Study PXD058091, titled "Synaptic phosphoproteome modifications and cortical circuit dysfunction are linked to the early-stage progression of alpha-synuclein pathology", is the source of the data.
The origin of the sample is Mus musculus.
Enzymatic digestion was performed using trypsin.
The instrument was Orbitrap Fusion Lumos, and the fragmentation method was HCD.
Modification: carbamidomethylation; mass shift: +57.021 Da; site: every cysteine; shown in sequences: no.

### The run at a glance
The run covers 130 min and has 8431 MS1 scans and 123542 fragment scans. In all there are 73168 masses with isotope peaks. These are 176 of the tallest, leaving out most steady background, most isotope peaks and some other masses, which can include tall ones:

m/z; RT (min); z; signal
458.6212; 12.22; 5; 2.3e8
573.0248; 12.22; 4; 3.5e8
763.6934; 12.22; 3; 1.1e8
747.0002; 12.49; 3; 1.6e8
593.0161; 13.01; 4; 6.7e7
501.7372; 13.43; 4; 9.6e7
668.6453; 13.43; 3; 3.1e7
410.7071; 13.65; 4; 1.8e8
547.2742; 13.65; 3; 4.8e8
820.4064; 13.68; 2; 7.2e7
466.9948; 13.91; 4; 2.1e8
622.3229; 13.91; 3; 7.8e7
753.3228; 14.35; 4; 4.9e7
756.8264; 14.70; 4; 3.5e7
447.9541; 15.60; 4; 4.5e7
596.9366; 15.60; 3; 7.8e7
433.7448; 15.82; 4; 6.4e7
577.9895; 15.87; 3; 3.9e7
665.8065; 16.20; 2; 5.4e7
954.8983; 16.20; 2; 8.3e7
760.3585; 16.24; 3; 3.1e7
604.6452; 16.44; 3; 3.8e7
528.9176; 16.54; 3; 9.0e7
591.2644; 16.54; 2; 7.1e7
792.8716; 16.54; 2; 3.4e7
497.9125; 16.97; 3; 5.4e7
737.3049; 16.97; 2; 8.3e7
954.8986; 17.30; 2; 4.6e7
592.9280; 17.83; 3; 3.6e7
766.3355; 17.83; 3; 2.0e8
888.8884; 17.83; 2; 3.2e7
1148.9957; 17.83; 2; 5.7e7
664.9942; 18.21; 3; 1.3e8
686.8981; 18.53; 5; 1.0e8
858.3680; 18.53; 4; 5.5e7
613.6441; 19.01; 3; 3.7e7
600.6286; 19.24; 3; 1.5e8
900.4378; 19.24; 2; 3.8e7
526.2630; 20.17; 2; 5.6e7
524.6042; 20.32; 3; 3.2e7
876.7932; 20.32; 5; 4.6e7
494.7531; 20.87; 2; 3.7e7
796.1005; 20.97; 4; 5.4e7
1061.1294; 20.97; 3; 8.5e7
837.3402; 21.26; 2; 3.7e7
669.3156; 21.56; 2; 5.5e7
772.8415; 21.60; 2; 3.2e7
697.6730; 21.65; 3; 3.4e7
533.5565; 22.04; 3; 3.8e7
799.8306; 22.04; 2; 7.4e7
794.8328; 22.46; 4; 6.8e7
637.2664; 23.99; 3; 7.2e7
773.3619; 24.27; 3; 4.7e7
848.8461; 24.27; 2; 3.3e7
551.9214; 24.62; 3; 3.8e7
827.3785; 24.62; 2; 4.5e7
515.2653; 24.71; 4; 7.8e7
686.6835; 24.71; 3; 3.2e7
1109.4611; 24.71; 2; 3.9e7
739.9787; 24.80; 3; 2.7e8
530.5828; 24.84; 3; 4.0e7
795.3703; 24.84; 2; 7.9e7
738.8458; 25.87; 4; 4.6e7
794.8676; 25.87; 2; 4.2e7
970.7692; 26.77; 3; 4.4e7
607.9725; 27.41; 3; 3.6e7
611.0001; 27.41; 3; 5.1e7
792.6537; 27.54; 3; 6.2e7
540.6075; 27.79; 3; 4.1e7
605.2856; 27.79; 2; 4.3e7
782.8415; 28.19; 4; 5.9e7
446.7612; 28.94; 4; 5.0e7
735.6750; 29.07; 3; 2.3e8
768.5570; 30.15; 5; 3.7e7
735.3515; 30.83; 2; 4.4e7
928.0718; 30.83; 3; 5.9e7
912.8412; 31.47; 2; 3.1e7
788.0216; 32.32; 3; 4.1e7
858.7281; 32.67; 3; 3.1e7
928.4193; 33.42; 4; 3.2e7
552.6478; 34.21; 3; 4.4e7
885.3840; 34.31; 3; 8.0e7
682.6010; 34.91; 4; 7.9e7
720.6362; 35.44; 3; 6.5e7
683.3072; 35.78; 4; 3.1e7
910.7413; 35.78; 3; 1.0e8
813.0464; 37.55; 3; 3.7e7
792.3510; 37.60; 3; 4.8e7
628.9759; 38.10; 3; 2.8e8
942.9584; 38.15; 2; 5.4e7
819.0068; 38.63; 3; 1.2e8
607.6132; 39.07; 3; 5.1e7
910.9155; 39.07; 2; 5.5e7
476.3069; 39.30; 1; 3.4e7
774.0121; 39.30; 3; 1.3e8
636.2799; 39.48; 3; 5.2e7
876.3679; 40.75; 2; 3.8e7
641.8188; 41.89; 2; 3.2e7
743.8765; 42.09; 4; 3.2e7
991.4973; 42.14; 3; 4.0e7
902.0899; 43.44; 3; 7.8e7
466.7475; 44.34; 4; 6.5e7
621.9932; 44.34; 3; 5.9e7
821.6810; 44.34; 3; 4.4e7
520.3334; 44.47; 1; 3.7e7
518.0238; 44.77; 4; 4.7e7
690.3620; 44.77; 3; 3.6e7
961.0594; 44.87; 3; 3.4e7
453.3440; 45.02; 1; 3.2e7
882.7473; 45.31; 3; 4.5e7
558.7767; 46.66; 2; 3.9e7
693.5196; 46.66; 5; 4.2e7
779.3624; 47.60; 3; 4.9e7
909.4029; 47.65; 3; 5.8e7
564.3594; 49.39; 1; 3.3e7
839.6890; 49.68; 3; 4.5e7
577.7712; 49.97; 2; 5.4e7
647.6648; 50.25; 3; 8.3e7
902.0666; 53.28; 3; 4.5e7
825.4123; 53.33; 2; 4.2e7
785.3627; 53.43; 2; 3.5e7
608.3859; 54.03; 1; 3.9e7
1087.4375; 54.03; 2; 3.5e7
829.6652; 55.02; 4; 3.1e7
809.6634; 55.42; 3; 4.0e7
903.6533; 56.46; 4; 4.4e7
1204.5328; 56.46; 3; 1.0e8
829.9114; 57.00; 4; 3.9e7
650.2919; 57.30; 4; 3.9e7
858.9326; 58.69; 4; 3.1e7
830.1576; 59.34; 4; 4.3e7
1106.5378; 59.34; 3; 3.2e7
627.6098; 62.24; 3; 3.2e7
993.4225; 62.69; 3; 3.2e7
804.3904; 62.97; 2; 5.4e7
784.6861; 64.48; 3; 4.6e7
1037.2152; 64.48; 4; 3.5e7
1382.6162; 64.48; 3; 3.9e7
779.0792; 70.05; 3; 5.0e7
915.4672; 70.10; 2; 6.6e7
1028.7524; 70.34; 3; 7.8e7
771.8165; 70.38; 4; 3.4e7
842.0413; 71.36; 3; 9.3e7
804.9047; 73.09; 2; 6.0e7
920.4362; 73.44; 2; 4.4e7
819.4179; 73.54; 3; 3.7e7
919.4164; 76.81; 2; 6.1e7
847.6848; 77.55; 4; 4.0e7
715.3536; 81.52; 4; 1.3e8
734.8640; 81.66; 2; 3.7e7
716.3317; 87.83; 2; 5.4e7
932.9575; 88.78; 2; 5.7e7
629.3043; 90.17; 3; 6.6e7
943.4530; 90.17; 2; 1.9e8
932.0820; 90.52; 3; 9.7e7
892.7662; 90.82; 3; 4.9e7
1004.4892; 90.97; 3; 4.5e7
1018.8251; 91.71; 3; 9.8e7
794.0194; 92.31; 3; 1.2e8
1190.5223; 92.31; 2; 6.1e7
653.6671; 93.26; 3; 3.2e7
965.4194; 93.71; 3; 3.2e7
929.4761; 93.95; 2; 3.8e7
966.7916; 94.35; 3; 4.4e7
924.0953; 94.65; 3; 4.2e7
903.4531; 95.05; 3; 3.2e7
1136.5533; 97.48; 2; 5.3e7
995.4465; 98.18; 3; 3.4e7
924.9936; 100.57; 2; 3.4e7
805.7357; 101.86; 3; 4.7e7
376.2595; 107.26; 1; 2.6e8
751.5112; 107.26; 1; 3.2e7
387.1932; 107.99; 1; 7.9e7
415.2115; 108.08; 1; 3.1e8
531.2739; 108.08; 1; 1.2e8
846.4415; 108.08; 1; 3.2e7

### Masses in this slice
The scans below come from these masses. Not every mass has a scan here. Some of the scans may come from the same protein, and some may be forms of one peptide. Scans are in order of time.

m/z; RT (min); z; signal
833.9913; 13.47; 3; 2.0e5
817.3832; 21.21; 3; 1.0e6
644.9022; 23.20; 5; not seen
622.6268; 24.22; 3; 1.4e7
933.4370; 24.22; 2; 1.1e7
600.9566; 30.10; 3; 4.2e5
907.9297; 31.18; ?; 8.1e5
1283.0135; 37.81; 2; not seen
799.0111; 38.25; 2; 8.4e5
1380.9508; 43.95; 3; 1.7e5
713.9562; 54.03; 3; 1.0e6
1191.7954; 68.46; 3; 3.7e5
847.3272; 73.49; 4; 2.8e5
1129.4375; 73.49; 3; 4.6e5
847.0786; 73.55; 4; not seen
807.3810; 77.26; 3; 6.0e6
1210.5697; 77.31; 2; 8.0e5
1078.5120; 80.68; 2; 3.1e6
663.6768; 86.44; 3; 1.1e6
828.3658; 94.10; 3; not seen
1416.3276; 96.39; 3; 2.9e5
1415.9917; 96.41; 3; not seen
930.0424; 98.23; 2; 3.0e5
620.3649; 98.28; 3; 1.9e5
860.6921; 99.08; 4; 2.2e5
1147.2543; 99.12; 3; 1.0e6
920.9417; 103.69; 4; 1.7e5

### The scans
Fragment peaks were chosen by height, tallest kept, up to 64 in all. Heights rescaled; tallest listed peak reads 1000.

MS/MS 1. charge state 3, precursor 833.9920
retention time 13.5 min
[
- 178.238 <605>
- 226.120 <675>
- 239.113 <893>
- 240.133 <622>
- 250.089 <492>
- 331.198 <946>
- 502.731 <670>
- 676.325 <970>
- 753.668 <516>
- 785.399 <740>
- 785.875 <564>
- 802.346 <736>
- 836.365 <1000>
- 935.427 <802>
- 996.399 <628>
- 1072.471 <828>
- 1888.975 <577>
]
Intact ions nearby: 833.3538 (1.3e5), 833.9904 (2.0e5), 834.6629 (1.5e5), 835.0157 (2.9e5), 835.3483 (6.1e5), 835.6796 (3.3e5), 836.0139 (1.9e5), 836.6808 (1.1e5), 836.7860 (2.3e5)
Sequence: HTPNTSDNEGS[Phospho]DTEVCGSNSPSK
P(correct): 65%
Other possibilities: HTPNTSDNEGSDT[Phospho]EVCGSNSPSK [15%]; HTPNTS[Phospho]DNEGSDTEVCGSNSPSK [5%]
These differ only in where the modification sits.
Source protein: PDZ domain-containing protein 8 (Pdzd8, B9EJ80)
Fragment ions (best match): 239.113 -> b2, 331.198 -> y3, 676.325 -> y7, 836.365 -> y8, 935.427 -> y9, 996.399 -> b9

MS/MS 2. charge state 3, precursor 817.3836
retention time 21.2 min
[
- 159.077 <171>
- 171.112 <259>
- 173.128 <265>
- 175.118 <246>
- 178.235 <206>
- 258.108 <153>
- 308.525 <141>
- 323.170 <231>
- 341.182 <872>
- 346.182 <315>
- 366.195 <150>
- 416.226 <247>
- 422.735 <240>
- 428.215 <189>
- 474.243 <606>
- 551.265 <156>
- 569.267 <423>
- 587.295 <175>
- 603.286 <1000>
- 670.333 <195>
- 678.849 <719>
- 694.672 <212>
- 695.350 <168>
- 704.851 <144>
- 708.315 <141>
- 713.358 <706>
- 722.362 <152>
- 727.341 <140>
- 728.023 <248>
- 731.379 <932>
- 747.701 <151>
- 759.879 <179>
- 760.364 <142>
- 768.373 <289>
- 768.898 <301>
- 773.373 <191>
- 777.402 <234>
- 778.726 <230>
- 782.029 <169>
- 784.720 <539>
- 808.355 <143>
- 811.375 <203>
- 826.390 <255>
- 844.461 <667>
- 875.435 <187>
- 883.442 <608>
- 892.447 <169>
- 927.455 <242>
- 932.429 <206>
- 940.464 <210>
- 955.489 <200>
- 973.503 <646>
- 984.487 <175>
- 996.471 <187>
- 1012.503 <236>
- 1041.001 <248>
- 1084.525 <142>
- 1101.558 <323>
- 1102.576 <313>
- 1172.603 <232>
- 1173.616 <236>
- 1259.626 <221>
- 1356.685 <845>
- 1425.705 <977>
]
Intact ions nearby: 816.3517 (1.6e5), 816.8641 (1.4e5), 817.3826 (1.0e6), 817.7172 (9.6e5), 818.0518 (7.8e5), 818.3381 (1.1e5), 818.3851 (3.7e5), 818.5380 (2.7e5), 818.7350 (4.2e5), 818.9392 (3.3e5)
Sequence: LGTGGGGSPDKS[Phospho]PSAQELKEQGNR
P(correct): 99%
Other possibilities: none
Source protein: E3 ubiquitin-protein ligase CHIP (Stub1, Q9WUD1)
Fragment ions: 159.077 -> GT internal, 171.112 -> b2, 175.118 -> y1, 258.108 -> QE internal, 341.182 -> PDK internal, 346.182 -> y3, 366.195 -> y6++, 422.735 -> y7++, 428.215 -> SPDK internal, 474.243 -> y4, 569.267 -> b8-H2O, 603.286 -> y5, 670.333 -> y12-NH3++, 678.849 -> y12++, 713.358 -> y6-H2O, 731.379 -> y6, 777.402 -> y14-H3PO4++, 784.720 -> parent-H3PO4+++, 811.375 -> parent-H2O+++, 826.390 -> y14++, 844.461 -> y7, 875.435 -> b19-H3PO4++, 883.442 -> y16-H3PO4++, 927.455 -> b11, 932.429 -> y16++, 955.489 -> y8-H2O, 973.503 -> y8, 996.471 -> b12-H3PO4, 1012.503 -> y20-H3PO4++, 1041.001 -> y21-H3PO4++, 1084.525 -> y9-NH3, 1101.558 -> y9, 1172.603 -> y10, 1173.616 -> y10 iso1, 1259.626 -> y11, 1356.685 -> y12, 1425.705 -> y13-H3PO4

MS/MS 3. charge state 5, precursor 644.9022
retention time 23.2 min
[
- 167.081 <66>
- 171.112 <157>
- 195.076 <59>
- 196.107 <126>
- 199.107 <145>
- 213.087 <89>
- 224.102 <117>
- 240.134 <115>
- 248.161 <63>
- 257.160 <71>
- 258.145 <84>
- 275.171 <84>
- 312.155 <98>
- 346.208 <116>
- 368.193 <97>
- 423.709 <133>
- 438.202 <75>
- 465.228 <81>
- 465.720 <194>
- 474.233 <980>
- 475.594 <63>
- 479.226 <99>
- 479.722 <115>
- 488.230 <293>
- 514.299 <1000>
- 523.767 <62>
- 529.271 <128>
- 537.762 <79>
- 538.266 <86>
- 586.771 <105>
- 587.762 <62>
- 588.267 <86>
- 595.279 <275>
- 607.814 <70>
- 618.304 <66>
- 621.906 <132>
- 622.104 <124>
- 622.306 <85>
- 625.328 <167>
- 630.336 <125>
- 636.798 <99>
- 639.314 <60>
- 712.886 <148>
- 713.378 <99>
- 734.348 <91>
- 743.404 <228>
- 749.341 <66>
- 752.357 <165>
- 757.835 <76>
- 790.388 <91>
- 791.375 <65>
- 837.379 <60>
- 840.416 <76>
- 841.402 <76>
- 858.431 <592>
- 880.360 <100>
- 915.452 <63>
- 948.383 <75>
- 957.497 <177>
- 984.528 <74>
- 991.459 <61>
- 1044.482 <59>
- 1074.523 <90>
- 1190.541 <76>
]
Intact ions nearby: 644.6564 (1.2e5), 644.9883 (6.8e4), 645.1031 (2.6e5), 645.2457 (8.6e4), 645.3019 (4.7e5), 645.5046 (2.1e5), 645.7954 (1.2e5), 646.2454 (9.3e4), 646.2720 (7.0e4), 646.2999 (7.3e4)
Sequence: TPNHDGGKHTEPNETT[Phospho]PLTEPEKGPVETK
P(correct): 70%
Other possibilities: TPNHDGGKHTEPNET[Phospho]TPLTEPEKGPVETK [15%]
These differ only in where the modification sits.
Source protein: a variant or close relative of Neural cell adhesion molecule 1 (Ncam1, P13595)
Fragment ions (best match): 171.112 -> a2, 199.107 -> b2, 248.161 -> y2, 475.594 -> y13+++, 587.762 -> b11++, 588.267 -> b11++ iso1, 607.814 -> y11++, 630.336 -> y6, 712.886 -> y13++, 757.835 -> b14++, 984.528 -> y9

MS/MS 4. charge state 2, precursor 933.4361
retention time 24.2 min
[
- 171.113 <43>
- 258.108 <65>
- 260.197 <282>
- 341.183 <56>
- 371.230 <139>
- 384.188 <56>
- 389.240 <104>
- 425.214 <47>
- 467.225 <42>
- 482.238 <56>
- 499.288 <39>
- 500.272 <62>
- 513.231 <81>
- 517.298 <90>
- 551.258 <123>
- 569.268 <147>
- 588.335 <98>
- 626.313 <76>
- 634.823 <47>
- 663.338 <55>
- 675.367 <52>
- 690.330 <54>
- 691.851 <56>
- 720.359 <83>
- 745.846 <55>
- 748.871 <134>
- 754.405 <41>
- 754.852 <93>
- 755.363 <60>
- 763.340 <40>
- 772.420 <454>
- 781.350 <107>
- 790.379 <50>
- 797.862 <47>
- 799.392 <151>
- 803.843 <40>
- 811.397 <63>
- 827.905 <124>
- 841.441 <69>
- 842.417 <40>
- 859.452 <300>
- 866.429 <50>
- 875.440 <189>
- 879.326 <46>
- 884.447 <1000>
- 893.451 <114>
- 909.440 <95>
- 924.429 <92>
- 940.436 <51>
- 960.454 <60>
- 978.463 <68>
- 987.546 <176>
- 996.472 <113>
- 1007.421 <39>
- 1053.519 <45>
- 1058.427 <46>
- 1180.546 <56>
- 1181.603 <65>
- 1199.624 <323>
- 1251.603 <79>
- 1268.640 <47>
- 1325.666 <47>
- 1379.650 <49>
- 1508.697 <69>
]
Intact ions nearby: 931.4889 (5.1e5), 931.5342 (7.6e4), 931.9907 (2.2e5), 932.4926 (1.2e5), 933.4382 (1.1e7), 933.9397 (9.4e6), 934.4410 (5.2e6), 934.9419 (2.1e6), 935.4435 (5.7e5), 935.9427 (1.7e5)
Relative to scan 2, this peptide measures about 584.27 Da lighter. Recurring here: scan 2's b2. Moved by the same mass: that scan's y7 to 260.197 (y2 here), y8 to 389.240 (y3 here), y9 to 517.298 (y4 here), y10 to 588.335 (y5 here), y11 to 675.367 (y6 here).
Sequence: LGTGGGGS[Phospho]PDKSPSAQELK
P(correct): 99%
Other possibilities: none
Source protein: E3 ubiquitin-protein ligase CHIP (Stub1, Q9WUD1)
Fragment ions: 171.113 -> b2, 258.108 -> QE internal, 260.197 -> y2, 341.183 -> PDK internal, 371.230 -> y3-H2O, 384.188 -> PSAQ internal, 389.240 -> y3, 425.214 -> b6-H2O, 482.238 -> b7-H2O, 499.288 -> y4-H2O, 500.272 -> y4-NH3, 513.231 -> PSAQE internal, 517.298 -> y4, 569.268 -> b8-H3PO4, 588.335 -> y5, 626.313 -> PSAQEL internal, 634.823 -> y12-H3PO4++, 663.338 -> y13-H3PO4++, 675.367 -> y6, 690.330 -> b16-H3PO4++, 691.851 -> y14-H3PO4++, 720.359 -> y15-H3PO4++, 748.871 -> y16-H3PO4++, 754.405 -> y7-H2O, 754.852 -> b17-H3PO4++, 772.420 -> y7, 781.350 -> b10-H3PO4, 797.862 -> y16++, 799.392 -> y17-H3PO4++, 803.843 -> b17++, 811.397 -> b18-H3PO4++, 827.905 -> y18-H3PO4++, 841.441 -> y8-H2O, 859.452 -> y8, 879.326 -> b10, 884.447 -> parent-H3PO4++, 909.440 -> b11-H3PO4, 924.429 -> parent-H2O++, 987.546 -> y9, 996.472 -> b12-H3PO4, 1007.421 -> b11, 1199.624 -> y11, 1251.603 -> b15-H3PO4, 1268.640 -> y12-H3PO4, 1325.666 -> y13-H3PO4, 1379.650 -> b16-H3PO4, 1508.697 -> b17-H3PO4

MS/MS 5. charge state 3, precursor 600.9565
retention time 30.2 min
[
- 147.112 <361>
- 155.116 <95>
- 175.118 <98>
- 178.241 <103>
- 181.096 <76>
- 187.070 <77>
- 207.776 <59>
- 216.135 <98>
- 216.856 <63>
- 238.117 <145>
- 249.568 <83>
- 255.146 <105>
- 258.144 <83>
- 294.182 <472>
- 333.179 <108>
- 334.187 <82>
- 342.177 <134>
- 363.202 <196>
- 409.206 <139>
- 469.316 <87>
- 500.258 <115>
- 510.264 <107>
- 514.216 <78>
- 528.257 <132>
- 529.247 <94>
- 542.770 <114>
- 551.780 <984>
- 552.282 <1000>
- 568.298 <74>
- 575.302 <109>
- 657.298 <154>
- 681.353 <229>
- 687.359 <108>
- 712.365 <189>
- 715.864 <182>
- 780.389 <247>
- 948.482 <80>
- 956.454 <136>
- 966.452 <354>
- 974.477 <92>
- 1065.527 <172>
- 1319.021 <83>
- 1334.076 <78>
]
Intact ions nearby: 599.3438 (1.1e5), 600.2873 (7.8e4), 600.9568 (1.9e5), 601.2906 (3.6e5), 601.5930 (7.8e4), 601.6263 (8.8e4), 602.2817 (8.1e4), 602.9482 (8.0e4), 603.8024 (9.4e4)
Sequence: GSKS[Phospho]PAKVGEGGSGIDFK
P(correct): 98%
Other possibilities: none
Source protein: E3 ubiquitin-protein ligase HUWE1 (Huwe1, Q7TMY8)
Fragment ions: 147.112 -> y1, 255.146 -> b3-H2O, 258.144 -> SGI internal, 294.182 -> y2, 342.177 -> b4-H3PO4, 409.206 -> y3, 510.264 -> b6-H3PO4, 568.298 -> parent-H3PO4+++, 681.353 -> y14++, 715.864 -> y15-H3PO4++, 780.389 -> y8, 966.452 -> y10, 1065.527 -> y11

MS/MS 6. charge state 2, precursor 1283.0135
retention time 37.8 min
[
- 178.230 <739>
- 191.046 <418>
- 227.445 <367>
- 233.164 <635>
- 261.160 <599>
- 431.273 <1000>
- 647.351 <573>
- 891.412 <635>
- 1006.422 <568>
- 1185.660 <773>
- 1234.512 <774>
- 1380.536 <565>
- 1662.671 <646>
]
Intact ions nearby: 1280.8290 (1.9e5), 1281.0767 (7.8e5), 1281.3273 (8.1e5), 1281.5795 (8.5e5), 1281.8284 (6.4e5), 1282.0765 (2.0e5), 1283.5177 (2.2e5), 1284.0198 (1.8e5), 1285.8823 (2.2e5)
Sequence: FLESAAADVS[Phospho]DEDEDEDTDGRAK
P(correct): 55%
Other possibilities: none
Source protein: Striatin (Strn, O55106), if the peptide is right
Fragment ions: 233.164 -> a2, 261.160 -> b2, 431.273 -> y4, 647.351 -> y6, 891.412 -> y8, 1662.671 -> y15-H3PO4

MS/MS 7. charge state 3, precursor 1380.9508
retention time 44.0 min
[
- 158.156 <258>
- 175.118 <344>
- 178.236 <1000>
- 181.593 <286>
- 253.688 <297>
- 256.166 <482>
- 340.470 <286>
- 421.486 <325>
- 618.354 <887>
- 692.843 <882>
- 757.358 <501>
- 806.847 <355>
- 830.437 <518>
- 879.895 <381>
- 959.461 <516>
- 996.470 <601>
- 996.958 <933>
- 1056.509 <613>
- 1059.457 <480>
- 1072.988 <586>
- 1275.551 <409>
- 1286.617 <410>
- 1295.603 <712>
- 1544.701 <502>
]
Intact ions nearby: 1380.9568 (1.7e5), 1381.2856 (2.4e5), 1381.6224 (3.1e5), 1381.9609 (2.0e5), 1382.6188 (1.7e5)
Sequence: LAAAQGQTSQGPTQDGGALETS[Phospho]PHEDEPRGDEPDVASVSR
P(correct): 25%
Other possibilities: LAAAQGQTS[Phospho]QGPTQDGGALETSPHEDEPRGDEPDVASVSR [15%]; LAAAQGQT[Phospho]SQGPTQDGGALETSPHEDEPRGDEPDVASVSR [10%]; LAAAQGQTSQGPT[Phospho]QDGGALETSPHEDEPRGDEPDVASVSR [5%]
These differ only in where the modification sits.
Source protein: Elongation factor-like GTPase 1 (Efl1, Q8C0D5), if the peptide is right
Fragment ions (best match): 175.118 -> y1, 256.166 -> b3, 618.354 -> y6, 692.843 -> y13++, 757.358 -> y14++, 830.437 -> y8, 959.461 -> y9, 996.470 -> y18++, 1056.509 -> y10-H2O

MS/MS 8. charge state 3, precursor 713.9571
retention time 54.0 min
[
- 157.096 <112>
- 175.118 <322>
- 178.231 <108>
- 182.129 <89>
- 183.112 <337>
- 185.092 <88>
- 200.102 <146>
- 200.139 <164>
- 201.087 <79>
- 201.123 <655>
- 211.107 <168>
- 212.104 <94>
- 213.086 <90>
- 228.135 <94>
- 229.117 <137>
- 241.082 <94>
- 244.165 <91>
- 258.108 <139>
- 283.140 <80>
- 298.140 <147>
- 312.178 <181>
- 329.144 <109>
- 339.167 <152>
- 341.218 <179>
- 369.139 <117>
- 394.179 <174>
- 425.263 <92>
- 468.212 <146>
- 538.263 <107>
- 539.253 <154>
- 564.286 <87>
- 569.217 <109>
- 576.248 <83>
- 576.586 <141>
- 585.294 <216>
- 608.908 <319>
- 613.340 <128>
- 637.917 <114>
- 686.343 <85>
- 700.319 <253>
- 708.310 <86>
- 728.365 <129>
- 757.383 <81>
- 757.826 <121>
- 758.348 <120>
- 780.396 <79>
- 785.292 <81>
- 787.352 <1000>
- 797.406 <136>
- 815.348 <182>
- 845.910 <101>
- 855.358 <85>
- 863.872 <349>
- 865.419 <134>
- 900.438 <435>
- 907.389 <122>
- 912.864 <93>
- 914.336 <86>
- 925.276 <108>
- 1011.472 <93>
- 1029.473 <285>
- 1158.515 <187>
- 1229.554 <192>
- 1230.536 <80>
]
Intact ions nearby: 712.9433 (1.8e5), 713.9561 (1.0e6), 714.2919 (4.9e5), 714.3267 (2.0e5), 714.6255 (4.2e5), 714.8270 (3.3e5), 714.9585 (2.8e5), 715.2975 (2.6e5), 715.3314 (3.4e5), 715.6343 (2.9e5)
Sequence: EVSPDS[Phospho]SEAEELSDCLHR
P(correct): 65%
Other possibilities: EVSPDSS[Phospho]EAEELSDCLHR [35%]
These differ only in where the modification sits.
Source protein: Chloride channel CLIC-like protein 1 (Clcc1, Q99LI2)
Fragment ions (best match): 157.096 -> SP-CO internal, 175.118 -> y1, 185.092 -> SP internal, 201.087 -> EA internal, 201.123 -> a2, 211.107 -> b2-H2O, 213.086 -> PD internal, 229.117 -> b2, 298.140 -> b3-H2O, 312.178 -> y2, 394.179 -> y6++, 425.263 -> y3, 585.294 -> y4, 608.908 -> y15+++, 637.917 -> y16+++, 700.319 -> y5, 757.826 -> y13-H3PO4++, 787.352 -> y6, 815.348 -> y14-H3PO4++, 863.872 -> y15-H3PO4++, 900.438 -> y7, 907.389 -> y16-H3PO4++, 912.864 -> y15++, 1011.472 -> y8-H2O, 1029.473 -> y8, 1158.515 -> y9, 1229.554 -> y10

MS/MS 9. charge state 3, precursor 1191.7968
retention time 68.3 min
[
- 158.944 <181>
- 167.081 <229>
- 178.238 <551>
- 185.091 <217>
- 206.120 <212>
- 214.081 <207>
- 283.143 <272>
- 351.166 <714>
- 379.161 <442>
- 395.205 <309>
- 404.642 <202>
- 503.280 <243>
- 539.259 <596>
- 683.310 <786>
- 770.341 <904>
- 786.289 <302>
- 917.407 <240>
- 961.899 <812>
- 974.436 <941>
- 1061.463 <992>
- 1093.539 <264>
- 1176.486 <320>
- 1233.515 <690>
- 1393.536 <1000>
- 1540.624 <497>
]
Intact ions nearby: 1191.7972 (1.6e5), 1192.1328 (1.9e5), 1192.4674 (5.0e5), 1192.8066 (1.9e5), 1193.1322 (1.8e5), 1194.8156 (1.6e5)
Sequence: SSGFYEDPSSTGGPDS[Phospho]PPSTFCGDSGFSGSGSYGR
P(correct): 45%
Other possibilities: SSGFYEDPS[Phospho]STGGPDSPPSTFCGDSGFSGSGSYGR [20%]; SSGFYEDPSS[Phospho]TGGPDSPPSTFCGDSGFSGSGSYGR [15%]; SSGFYEDPSST[Phospho]GGPDSPPSTFCGDSGFSGSGSYGR [10%]
These differ only in where the modification sits.
Source protein: Dapper homolog 3 (Dact3, Q0PHV7)
Fragment ions (best match): 167.081 -> PS-H2O internal, 185.091 -> PS internal, 214.081 -> b3-H2O, 351.166 -> a4, 379.161 -> b4, 395.205 -> y3, 539.259 -> y5, 683.310 -> y7, 770.341 -> y8, 786.289 -> b7, 917.407 -> y9, 961.899 -> y19++, 974.436 -> y10, 1061.463 -> y11, 1176.486 -> y12, 1233.515 -> y13, 1393.536 -> y14, 1540.624 -> y15

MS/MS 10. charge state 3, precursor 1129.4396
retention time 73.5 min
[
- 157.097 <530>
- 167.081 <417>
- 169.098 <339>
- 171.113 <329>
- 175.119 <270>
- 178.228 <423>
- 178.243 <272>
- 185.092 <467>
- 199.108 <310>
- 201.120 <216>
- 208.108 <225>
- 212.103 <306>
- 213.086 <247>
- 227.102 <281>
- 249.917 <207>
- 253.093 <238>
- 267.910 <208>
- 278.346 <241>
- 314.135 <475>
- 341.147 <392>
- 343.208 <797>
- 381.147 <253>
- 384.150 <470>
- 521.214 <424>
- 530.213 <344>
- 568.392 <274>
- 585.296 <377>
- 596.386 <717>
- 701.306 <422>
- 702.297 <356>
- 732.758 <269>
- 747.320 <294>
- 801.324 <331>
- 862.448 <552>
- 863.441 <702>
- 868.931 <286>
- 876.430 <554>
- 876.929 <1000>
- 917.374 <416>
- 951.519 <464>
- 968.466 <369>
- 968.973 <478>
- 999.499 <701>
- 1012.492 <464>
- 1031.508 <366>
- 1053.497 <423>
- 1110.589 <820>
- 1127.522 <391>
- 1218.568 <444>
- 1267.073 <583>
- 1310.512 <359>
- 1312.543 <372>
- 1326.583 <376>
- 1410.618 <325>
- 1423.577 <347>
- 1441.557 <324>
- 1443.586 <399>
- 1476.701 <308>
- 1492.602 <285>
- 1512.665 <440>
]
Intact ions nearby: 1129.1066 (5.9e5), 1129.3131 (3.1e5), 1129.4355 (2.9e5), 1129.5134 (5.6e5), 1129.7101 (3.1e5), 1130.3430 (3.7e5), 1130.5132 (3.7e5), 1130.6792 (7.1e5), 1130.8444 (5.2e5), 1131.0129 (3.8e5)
Sequence: TPDTDFTGHS[Phospho]LFDSDVEMDDYTDHEQCK picked at isotope +1
P(correct): 45%
Other possibilities: TPDTDFT[Phospho]GHSLFDSDVEMDDYTDHEQCK picked at isotope +1 [25%]; TPDTDFTGHSLFDS[Phospho]DVEMDDYTDHEQCK picked at isotope +1 [20%]
These differ only in where the modification sits.
Source protein: Failed axon connections homolog (Faxc, Q3UMF9)
Fragment ions (best match): 171.113 -> a2, 199.108 -> b2, 314.135 -> b3, 521.214 -> b10-H3PO4++, 530.213 -> b5, 701.306 -> y5, 801.324 -> b14++, 917.374 -> y7, 1310.512 -> y10, 1441.557 -> y11

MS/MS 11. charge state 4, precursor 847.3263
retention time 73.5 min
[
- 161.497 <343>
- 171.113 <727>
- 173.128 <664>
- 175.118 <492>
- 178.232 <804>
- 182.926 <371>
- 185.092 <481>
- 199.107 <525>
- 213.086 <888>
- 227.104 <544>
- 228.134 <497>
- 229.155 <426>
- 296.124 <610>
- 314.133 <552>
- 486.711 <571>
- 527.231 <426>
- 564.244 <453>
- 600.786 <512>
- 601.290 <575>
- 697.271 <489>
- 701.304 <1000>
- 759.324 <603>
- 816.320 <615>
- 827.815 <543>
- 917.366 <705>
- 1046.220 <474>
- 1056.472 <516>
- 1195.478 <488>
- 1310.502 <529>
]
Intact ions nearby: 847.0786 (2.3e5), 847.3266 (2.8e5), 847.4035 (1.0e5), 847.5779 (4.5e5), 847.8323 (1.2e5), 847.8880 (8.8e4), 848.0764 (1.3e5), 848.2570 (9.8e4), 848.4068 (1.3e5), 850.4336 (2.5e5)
Sequence: TPDTDFTGHS[Phospho]LFDSDVEMDDYTDHEQCK picked at isotope +1
P(correct): 35%
Other possibilities: TPDTDFTGHSLFDS[Phospho]DVEMDDYTDHEQCK picked at isotope +1 [30%]; TPDTDFT[Phospho]GHSLFDSDVEMDDYTDHEQCK picked at isotope +1 [15%]; T[Phospho]PDTDFTGHSLFDSDVEMDDYTDHEQCK picked at isotope +1 [5%]
These differ only in where the modification sits.
Source protein: Failed axon connections homolog (Faxc, Q3UMF9)
Fragment ions (best match): 171.113 -> a2, 185.092 -> PD-CO internal, 199.107 -> b2, 213.086 -> PD internal, 296.124 -> b3-H2O, 314.133 -> b3, 486.711 -> b9++, 564.244 -> y4, 701.304 -> y5, 816.320 -> y6, 917.366 -> y7, 1195.478 -> y9, 1310.502 -> y10

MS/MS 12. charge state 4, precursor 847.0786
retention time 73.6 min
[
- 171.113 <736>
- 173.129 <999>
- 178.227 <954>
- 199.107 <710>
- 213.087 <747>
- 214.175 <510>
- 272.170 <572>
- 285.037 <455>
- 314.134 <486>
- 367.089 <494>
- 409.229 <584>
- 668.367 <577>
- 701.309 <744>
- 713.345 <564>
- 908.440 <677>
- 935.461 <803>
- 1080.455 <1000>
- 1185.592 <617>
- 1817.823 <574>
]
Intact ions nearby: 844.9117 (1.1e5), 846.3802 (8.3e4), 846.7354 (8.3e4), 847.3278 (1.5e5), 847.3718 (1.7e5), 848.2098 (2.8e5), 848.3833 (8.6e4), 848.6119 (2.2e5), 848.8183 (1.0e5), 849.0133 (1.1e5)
Sequence: TPDTDFTGHS[Phospho]LFDSDVEMDDYTDHEQCK
P(correct): 20%
Other possibilities: TPDTDFTGHSLFDS[Phospho]DVEMDDYTDHEQCK [15%]; TPDTDFT[Phospho]GHSLFDSDVEMDDYTDHEQCK [10%]; TPDTDFTGHSLFDSDVEMDDY[Phospho]TDHEQCK [5%]
These differ only in where the modification sits.
Source protein: Failed axon connections homolog (Faxc, Q3UMF9), if the peptide is right
Fragment ions (best match): 171.113 -> a2, 199.107 -> b2, 314.134 -> b3, 701.309 -> y5, 1080.455 -> y8

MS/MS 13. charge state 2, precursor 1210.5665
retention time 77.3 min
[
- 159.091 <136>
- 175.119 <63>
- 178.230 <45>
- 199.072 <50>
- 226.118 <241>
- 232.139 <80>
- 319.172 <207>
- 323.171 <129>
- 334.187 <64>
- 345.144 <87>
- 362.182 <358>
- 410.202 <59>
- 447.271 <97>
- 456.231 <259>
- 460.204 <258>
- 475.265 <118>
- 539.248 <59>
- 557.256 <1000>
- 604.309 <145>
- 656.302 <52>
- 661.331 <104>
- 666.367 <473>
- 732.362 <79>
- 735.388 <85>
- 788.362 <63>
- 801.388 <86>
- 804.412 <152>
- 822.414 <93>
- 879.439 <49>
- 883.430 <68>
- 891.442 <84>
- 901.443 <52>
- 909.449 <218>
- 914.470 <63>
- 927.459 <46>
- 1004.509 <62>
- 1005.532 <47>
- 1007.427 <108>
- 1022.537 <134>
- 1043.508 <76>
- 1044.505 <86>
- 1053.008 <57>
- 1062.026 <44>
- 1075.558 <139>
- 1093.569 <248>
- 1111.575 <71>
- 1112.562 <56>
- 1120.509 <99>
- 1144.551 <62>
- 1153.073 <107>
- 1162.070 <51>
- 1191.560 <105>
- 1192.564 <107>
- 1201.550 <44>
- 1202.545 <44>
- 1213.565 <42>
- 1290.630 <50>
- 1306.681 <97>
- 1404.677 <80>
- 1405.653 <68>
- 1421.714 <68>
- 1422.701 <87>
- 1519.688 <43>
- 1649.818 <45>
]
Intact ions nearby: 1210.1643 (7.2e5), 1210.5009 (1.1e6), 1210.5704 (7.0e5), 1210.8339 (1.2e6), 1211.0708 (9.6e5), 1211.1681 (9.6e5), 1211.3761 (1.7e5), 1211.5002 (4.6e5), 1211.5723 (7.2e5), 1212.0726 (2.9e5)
Sequence: LSWGTENLDNVALSSS[Phospho]PIHSGR
P(correct): 98%
Other possibilities: none
Source protein: Ankyrin 2, brain (Ank2, A0A1D5RLB2)
Fragment ions: 159.091 -> imm W, 175.119 -> y1, 232.139 -> y2, 319.172 -> y3, 456.231 -> y4, 656.302 -> b6-H2O, 666.367 -> y6, 735.388 -> y7-H3PO4, 788.362 -> b7, 822.414 -> y8-H3PO4, 883.430 -> b8-H2O, 901.443 -> b8, 909.449 -> y9-H3PO4, 1007.427 -> y9, 1022.537 -> y10-H3PO4, 1093.569 -> y11-H3PO4, 1120.509 -> y10, 1191.560 -> y11, 1192.564 -> y11 iso1, 1201.550 -> parent-H2O++, 1290.630 -> y12, 1306.681 -> y13-H3PO4, 1404.677 -> y13, 1421.714 -> y14-H3PO4, 1519.688 -> y14

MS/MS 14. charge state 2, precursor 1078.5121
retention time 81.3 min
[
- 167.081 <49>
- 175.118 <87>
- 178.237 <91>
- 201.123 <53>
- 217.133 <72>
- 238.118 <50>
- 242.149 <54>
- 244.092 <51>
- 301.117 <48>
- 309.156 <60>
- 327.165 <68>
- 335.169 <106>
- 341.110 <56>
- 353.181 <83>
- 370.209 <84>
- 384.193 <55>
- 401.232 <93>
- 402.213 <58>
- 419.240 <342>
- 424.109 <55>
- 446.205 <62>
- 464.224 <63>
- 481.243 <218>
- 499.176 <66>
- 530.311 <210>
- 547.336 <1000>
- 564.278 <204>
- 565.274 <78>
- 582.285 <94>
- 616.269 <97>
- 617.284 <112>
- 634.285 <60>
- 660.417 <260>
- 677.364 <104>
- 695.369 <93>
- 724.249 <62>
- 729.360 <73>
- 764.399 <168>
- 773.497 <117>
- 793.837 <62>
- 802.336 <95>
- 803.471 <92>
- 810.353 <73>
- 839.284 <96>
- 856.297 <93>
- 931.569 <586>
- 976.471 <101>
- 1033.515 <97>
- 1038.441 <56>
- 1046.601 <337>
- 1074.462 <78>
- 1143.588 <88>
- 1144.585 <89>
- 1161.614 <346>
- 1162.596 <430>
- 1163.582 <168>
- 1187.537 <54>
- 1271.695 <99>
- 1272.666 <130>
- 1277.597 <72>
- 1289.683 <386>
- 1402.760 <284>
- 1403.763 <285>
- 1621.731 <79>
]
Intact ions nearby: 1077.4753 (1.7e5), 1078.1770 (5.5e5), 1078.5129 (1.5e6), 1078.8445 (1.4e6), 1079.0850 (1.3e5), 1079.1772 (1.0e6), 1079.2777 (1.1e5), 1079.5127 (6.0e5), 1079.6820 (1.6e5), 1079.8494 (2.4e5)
Sequence: no peptide assigned

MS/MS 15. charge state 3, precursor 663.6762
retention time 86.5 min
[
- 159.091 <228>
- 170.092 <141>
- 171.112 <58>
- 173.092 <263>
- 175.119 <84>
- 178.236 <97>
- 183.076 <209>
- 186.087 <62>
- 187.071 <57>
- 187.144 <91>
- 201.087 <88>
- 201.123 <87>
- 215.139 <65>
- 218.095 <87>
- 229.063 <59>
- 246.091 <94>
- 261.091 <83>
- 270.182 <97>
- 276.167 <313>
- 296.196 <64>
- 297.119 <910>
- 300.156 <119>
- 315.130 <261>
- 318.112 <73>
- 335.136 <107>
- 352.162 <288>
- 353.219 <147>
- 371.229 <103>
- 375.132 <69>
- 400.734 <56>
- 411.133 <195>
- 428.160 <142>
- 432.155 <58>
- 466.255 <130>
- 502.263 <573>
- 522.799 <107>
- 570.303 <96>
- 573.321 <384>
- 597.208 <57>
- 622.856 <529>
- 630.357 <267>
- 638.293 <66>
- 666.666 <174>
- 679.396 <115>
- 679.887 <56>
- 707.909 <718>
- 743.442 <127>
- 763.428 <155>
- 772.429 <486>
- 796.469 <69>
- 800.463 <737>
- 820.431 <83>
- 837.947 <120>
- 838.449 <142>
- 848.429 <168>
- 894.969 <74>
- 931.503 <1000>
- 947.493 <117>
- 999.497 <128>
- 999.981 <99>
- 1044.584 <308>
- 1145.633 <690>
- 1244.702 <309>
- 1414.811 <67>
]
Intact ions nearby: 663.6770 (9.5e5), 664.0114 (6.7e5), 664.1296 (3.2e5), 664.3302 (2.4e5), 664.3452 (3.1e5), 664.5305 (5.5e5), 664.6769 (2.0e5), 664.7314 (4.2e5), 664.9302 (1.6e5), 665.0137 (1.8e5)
Sequence: EANMEGIVTIMGLKPETR
P(correct): 99%
Other possibilities: none
Source protein: Neural cell adhesion molecule 1 (Ncam1, P13595)
Fragment ions: 171.112 -> GI internal, 173.092 -> a2, 175.119 -> y1, 183.076 -> b2-H2O, 186.087 -> AN internal, 187.071 -> EG internal, 187.144 -> TI-CO internal, 201.087 -> b2, 201.123 -> VT internal, 215.139 -> TI internal, 218.095 -> NM-CO internal, 246.091 -> NM internal, 261.091 -> ME internal, 270.182 -> GIV internal, 276.167 -> y2, 297.119 -> b3-H2O, 300.156 -> EGI internal, 315.130 -> b3, 318.112 -> MEG internal, 371.229 -> GIVT internal, 375.132 -> NME internal, 400.734 -> y7++, 428.160 -> b4-H2O, 432.155 -> NMEG internal, 466.255 -> y8++, 502.263 -> y4, 522.799 -> y9++, 573.321 -> y10++, 622.856 -> y11++, 630.357 -> y5, 679.396 -> y12++, 707.909 -> y13++, 743.442 -> y6, 763.428 -> y14-H2O++, 772.429 -> y14++, 800.463 -> y7, 837.947 -> y15++, 838.449 -> y15++ iso1, 848.429 -> b16-H2O++, 894.969 -> y16++, 931.503 -> y8, 1044.584 -> y9, 1145.633 -> y10, 1244.702 -> y11, 1414.811 -> y13

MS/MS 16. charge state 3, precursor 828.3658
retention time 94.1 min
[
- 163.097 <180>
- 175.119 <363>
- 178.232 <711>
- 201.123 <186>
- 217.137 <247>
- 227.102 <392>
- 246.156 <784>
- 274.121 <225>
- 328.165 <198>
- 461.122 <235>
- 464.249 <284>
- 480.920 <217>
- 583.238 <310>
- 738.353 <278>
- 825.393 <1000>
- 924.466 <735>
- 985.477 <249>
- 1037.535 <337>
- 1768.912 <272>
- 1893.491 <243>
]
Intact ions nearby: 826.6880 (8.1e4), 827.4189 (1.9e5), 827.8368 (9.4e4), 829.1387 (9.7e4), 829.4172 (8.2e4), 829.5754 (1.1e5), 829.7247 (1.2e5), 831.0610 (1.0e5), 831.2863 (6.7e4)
Sequence: SS[Phospho]PCLDRDNSSFLVSFMVDAR
P(correct): 55%
Other possibilities: SSPCLDRDNS[Phospho]SFLVSFMVDAR [15%]; S[Phospho]SPCLDRDNSSFLVSFMVDAR [10%]; SSPCLDRDNSS[Phospho]FLVSFMVDAR [10%]
These differ only in where the modification sits.
Source protein: Ankyrin 2, brain (Ank2, A0A1D5RLB2)
Fragment ions (best match): 175.119 -> y1, 246.156 -> y2, 274.121 -> CL internal, 738.353 -> y6, 825.393 -> y7, 924.466 -> y8, 1037.535 -> y9

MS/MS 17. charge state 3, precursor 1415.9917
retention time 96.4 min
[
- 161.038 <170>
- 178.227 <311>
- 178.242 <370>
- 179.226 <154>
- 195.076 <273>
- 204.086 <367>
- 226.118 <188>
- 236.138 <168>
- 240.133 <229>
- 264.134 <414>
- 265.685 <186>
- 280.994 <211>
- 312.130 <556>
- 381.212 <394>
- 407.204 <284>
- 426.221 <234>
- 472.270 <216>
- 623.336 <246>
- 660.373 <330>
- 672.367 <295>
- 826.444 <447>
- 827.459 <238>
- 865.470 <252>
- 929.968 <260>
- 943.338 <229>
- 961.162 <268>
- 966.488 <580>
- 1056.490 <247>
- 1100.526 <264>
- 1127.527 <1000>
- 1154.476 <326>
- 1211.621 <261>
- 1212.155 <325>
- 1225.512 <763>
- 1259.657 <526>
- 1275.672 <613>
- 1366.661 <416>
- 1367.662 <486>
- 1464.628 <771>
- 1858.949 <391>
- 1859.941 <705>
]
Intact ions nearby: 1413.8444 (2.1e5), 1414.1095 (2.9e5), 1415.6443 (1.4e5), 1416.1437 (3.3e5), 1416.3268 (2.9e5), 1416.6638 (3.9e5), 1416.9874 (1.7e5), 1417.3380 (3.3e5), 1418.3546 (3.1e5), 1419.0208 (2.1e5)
Sequence: SLLRSDS[Phospho]DEAAPAAPS[Phospho]PPPSPLAPSPSTNPLVDVELESFK
P(correct): 70%
Other possibilities: SLLRSDS[Phospho]DEAAPAAPSPPPS[Phospho]PLAPSPSTNPLVDVELESFK [10%]
These differ only in where the modification sits.
Source protein: Mitogen-activated protein kinase kinase kinase 10 (Map3k10, Q66L42), if the peptide is right
Fragment ions (best match): 240.133 -> AAP internal, 381.212 -> y3, 426.221 -> y7++, 623.336 -> y5, 672.367 -> b6, 929.968 -> y17++, 966.488 -> y8, 1056.490 -> b10-H3PO4, 1127.527 -> b11-H3PO4, 1154.476 -> b10, 1225.512 -> b11, 1259.657 -> y24++, 1275.672 -> y11, 1366.661 -> b14-H3PO4, 1367.662 -> b14-H3PO4 iso1, 1464.628 -> b14, 1858.949 -> y17, 1859.941 -> y17 iso1

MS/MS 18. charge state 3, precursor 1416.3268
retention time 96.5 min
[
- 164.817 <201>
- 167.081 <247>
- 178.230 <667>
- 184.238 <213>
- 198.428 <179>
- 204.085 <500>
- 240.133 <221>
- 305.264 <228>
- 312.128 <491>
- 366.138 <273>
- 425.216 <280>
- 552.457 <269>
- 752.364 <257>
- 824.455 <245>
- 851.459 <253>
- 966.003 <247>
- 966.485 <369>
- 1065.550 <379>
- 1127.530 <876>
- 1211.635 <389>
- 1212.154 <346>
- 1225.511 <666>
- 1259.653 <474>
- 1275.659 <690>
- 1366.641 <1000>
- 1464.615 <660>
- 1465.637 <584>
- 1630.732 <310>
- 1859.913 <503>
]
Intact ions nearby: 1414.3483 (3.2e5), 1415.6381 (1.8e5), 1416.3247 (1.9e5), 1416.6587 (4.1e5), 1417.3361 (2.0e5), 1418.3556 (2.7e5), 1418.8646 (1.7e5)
Sequence: S[Phospho]LLRSDSDEAAPAAPS[Phospho]PPPSPLAPSPSTN[Deamidated]PLVDVELESFK
P(correct): 65%
Other possibilities: S[Phospho]LLRSDSDEAAPAAPS[Phospho]PPPSPLAPSPSTNPLVDVELESFK picked at isotope +1 [5%]
Either deamidation, or the instrument picked a heavier isotope.
Source protein: Mitogen-activated protein kinase kinase kinase 10 (Map3k10, Q66L42), if the peptide is right
Fragment ions (best match): 240.133 -> AAP internal, 851.459 -> y7, 966.003 -> y18++, 966.485 -> y8, 1065.550 -> y9, 1127.530 -> b11-H3PO4, 1211.635 -> y23++, 1225.511 -> b11, 1275.659 -> y11, 1366.641 -> b14-H3PO4, 1464.615 -> b14, 1630.732 -> b16-H3PO4, 1859.913 -> y17

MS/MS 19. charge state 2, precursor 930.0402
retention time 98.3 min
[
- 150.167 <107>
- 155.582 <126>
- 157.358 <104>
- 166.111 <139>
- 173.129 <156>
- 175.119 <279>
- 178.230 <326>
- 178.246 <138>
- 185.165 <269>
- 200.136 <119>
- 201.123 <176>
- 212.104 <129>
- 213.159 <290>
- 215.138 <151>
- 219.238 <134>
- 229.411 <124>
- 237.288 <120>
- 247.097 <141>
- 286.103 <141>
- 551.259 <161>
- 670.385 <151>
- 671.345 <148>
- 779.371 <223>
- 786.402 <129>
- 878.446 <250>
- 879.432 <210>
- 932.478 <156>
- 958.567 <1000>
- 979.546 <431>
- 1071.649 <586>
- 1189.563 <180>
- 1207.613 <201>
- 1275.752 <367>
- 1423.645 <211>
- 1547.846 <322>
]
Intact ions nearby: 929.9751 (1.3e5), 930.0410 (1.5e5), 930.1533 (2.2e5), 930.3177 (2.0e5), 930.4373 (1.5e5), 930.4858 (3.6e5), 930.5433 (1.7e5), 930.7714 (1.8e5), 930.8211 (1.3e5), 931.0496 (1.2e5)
Sequence: VLVGGGTGFIGTAVTQLLR
P(correct): 90%
Other possibilities: none
Source protein: Epimerase family protein SDR39U1 (Sdr39u1, Q5M8N4)
Fragment ions: 175.119 -> y1, 185.165 -> a2, 213.159 -> b2, 958.567 -> y9, 1071.649 -> y10, 1275.752 -> y12, 1547.846 -> y16

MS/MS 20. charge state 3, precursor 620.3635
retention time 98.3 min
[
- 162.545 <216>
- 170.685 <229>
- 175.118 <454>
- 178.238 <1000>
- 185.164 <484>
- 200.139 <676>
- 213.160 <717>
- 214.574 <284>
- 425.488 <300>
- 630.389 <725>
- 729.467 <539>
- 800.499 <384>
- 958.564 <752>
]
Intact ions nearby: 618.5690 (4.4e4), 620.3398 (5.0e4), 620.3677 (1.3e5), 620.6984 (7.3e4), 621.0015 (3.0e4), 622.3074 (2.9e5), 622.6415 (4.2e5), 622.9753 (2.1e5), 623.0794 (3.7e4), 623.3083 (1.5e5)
Same neutral mass as scan 19, in a different charge state and at about the same time. Shared peaks include that scan's b2, y1 and y9.
Sequence: VLVGGGTGFIGTAVTQLLR
P(correct): 90%
Other possibilities: none
Source protein: Epimerase family protein SDR39U1 (Sdr39u1, Q5M8N4)
Fragment ions: 175.118 -> y1, 185.164 -> a2, 213.160 -> b2, 630.389 -> y5, 729.467 -> y6, 800.499 -> y7, 958.564 -> y9

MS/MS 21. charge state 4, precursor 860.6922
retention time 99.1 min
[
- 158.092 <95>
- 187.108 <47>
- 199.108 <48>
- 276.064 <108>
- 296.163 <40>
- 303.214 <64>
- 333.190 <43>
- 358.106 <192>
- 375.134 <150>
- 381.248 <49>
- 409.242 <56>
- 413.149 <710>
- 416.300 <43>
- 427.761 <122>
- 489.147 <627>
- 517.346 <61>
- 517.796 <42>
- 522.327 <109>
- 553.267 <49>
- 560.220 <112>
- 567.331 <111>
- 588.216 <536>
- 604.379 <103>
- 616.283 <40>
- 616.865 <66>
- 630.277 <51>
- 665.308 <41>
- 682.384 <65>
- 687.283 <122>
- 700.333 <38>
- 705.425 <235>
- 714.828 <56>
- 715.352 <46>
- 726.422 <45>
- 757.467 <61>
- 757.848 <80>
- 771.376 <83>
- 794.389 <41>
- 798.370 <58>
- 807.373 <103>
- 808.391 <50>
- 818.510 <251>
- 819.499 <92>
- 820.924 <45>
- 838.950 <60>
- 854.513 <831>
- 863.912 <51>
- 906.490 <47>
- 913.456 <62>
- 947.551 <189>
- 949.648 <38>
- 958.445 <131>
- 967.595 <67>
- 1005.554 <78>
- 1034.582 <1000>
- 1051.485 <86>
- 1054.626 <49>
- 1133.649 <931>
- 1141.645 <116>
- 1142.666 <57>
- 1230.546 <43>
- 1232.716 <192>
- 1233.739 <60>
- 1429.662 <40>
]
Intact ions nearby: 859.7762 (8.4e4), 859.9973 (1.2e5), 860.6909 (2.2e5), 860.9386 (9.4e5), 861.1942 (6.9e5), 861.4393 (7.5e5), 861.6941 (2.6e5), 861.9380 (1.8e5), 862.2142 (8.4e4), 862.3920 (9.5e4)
Sequence: NAPTPQEFKEGEDAVIVCDVVSSLPPTIIWK
P(correct): 90%
Other possibilities: none
Source protein: Neural cell adhesion molecule 1 (Ncam1, P13595)
Fragment ions: 158.092 -> a2, 333.190 -> y2, 427.761 -> y7++, 757.467 -> y6, 757.848 -> b14++, 798.370 -> b15-H2O++, 807.373 -> b15++, 854.513 -> y7, 863.912 -> b16++, 913.456 -> b17++, 967.595 -> y8, 1054.626 -> y9, 1141.645 -> y10

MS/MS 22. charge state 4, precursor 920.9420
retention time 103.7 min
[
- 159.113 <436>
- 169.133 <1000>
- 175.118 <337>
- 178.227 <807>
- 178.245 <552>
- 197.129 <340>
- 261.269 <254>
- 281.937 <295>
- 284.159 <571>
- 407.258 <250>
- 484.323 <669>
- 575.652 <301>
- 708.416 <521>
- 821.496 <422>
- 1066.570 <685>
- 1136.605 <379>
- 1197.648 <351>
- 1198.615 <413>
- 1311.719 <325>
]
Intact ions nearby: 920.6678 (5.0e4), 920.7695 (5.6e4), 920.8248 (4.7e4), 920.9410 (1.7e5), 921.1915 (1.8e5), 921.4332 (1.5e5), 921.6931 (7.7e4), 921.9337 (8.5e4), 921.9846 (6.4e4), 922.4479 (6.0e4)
Sequence: SVPVSSGGEGETSPHSLEAS[Phospho]PLGQLMNMLSHPVIR
P(correct): 25%
Other possibilities: SVPVSSGGEGETS[Phospho]PHSLEASPLGQLMNMLSHPVIR [20%]; SVPVSSGGEGETSPHS[Phospho]LEASPLGQLMNMLSHPVIR [5%]
These differ only in where the modification sits.
Source protein: E3 ubiquitin-protein ligase HUWE1 (Huwe1, Q7TMY8), if the peptide is right
Fragment ions (best match): 159.113 -> a2, 169.133 -> VP-CO internal, 175.118 -> y1, 197.129 -> VP internal, 284.159 -> b3, 484.323 -> y4, 708.416 -> y6, 821.496 -> y7, 1066.570 -> y9

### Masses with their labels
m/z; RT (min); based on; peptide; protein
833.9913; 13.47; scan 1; HTPNTSDNEGS[Phospho]DTEVCGSNSPSK (site uncertain); Pdzd8
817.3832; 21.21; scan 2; LGTGGGGSPDKS[Phospho]PSAQELKEQGNR; Stub1
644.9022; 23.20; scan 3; TPNHDGGKHTEPNETT[Phospho]PLTEPEKGPVETK (site uncertain); a variant or close relative of Ncam1
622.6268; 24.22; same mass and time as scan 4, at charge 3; LGTGGGGS[Phospho]PDKSPSAQELK; Stub1
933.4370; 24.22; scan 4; LGTGGGGS[Phospho]PDKSPSAQELK; Stub1
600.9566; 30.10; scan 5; GSKS[Phospho]PAKVGEGGSGIDFK; Huwe1
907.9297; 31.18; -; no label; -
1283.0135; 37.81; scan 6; FLESAAADVS[Phospho]DEDEDEDTDGRAK (uncertain); Strn, if the peptide is right
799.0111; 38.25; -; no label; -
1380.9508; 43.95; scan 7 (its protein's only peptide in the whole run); LAAAQGQTSQGPTQDGGALETS[Phospho]PHEDEPRGDEPDVASVSR (only a guess); Efl1, if the peptide is right (rests on one peptide)
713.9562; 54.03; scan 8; EVSPDS[Phospho]SEAEELSDCLHR (site uncertain); Clcc1
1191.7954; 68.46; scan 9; SSGFYEDPSSTGGPDS[Phospho]PPSTFCGDSGFSGSGSYGR (site uncertain); Dact3
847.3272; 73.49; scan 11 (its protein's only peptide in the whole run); TPDTDFTGHS[Phospho]LFDSDVEMDDYTDHEQCK picked at isotope +1 (site uncertain); Faxc (rests on one peptide)
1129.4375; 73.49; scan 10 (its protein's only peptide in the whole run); TPDTDFTGHS[Phospho]LFDSDVEMDDYTDHEQCK picked at isotope +1 (site uncertain); Faxc (rests on one peptide)
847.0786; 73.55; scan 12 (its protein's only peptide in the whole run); TPDTDFTGHS[Phospho]LFDSDVEMDDYTDHEQCK (only a guess); Faxc, if the peptide is right (rests on one peptide)
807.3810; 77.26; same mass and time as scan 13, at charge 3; LSWGTENLDNVALSSS[Phospho]PIHSGR; Ank2
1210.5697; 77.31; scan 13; LSWGTENLDNVALSSS[Phospho]PIHSGR; Ank2
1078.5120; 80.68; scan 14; no label; -
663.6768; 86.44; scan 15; EANMEGIVTIMGLKPETR; Ncam1
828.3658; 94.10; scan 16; SS[Phospho]PCLDRDNSSFLVSFMVDAR (site uncertain); Ank2
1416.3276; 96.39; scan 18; S[Phospho]LLRSDSDEAAPAAPS[Phospho]PPPSPLAPSPSTN[Deamidated]PLVDVELESFK (uncertain); Map3k10, if the peptide is right
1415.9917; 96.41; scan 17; SLLRSDS[Phospho]DEAAPAAPS[Phospho]PPPSPLAPSPSTNPLVDVELESFK (uncertain); Map3k10, if the peptide is right
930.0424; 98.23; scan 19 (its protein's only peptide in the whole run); VLVGGGTGFIGTAVTQLLR; Sdr39u1 (rests on one peptide)
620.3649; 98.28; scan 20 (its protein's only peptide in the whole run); VLVGGGTGFIGTAVTQLLR; Sdr39u1 (rests on one peptide)
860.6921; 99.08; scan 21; NAPTPQEFKEGEDAVIVCDVVSSLPPTIIWK; Ncam1
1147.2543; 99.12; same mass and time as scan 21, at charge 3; NAPTPQEFKEGEDAVIVCDVVSSLPPTIIWK; Ncam1
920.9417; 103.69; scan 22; SVPVSSGGEGETSPHSLEAS[Phospho]PLGQLMNMLSHPVIR (only a guess); Huwe1, if the peptide is right

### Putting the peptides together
- Scans 2 and 4: 2 peptides of E3 ubiquitin-protein ligase CHIP (Stub1, Q9WUD1). These scans cover residues 13-36 of its 304 residues.
- Scans 3, 15 and 21: 3 peptides of Neural cell adhesion molecule 1 (Ncam1, P13595) or of its close relatives.
- Scans 13 and 16: 2 peptides of Ankyrin 2, brain (Ank2, A0A1D5RLB2). These scans cover residues 15-57 of its 121 residues.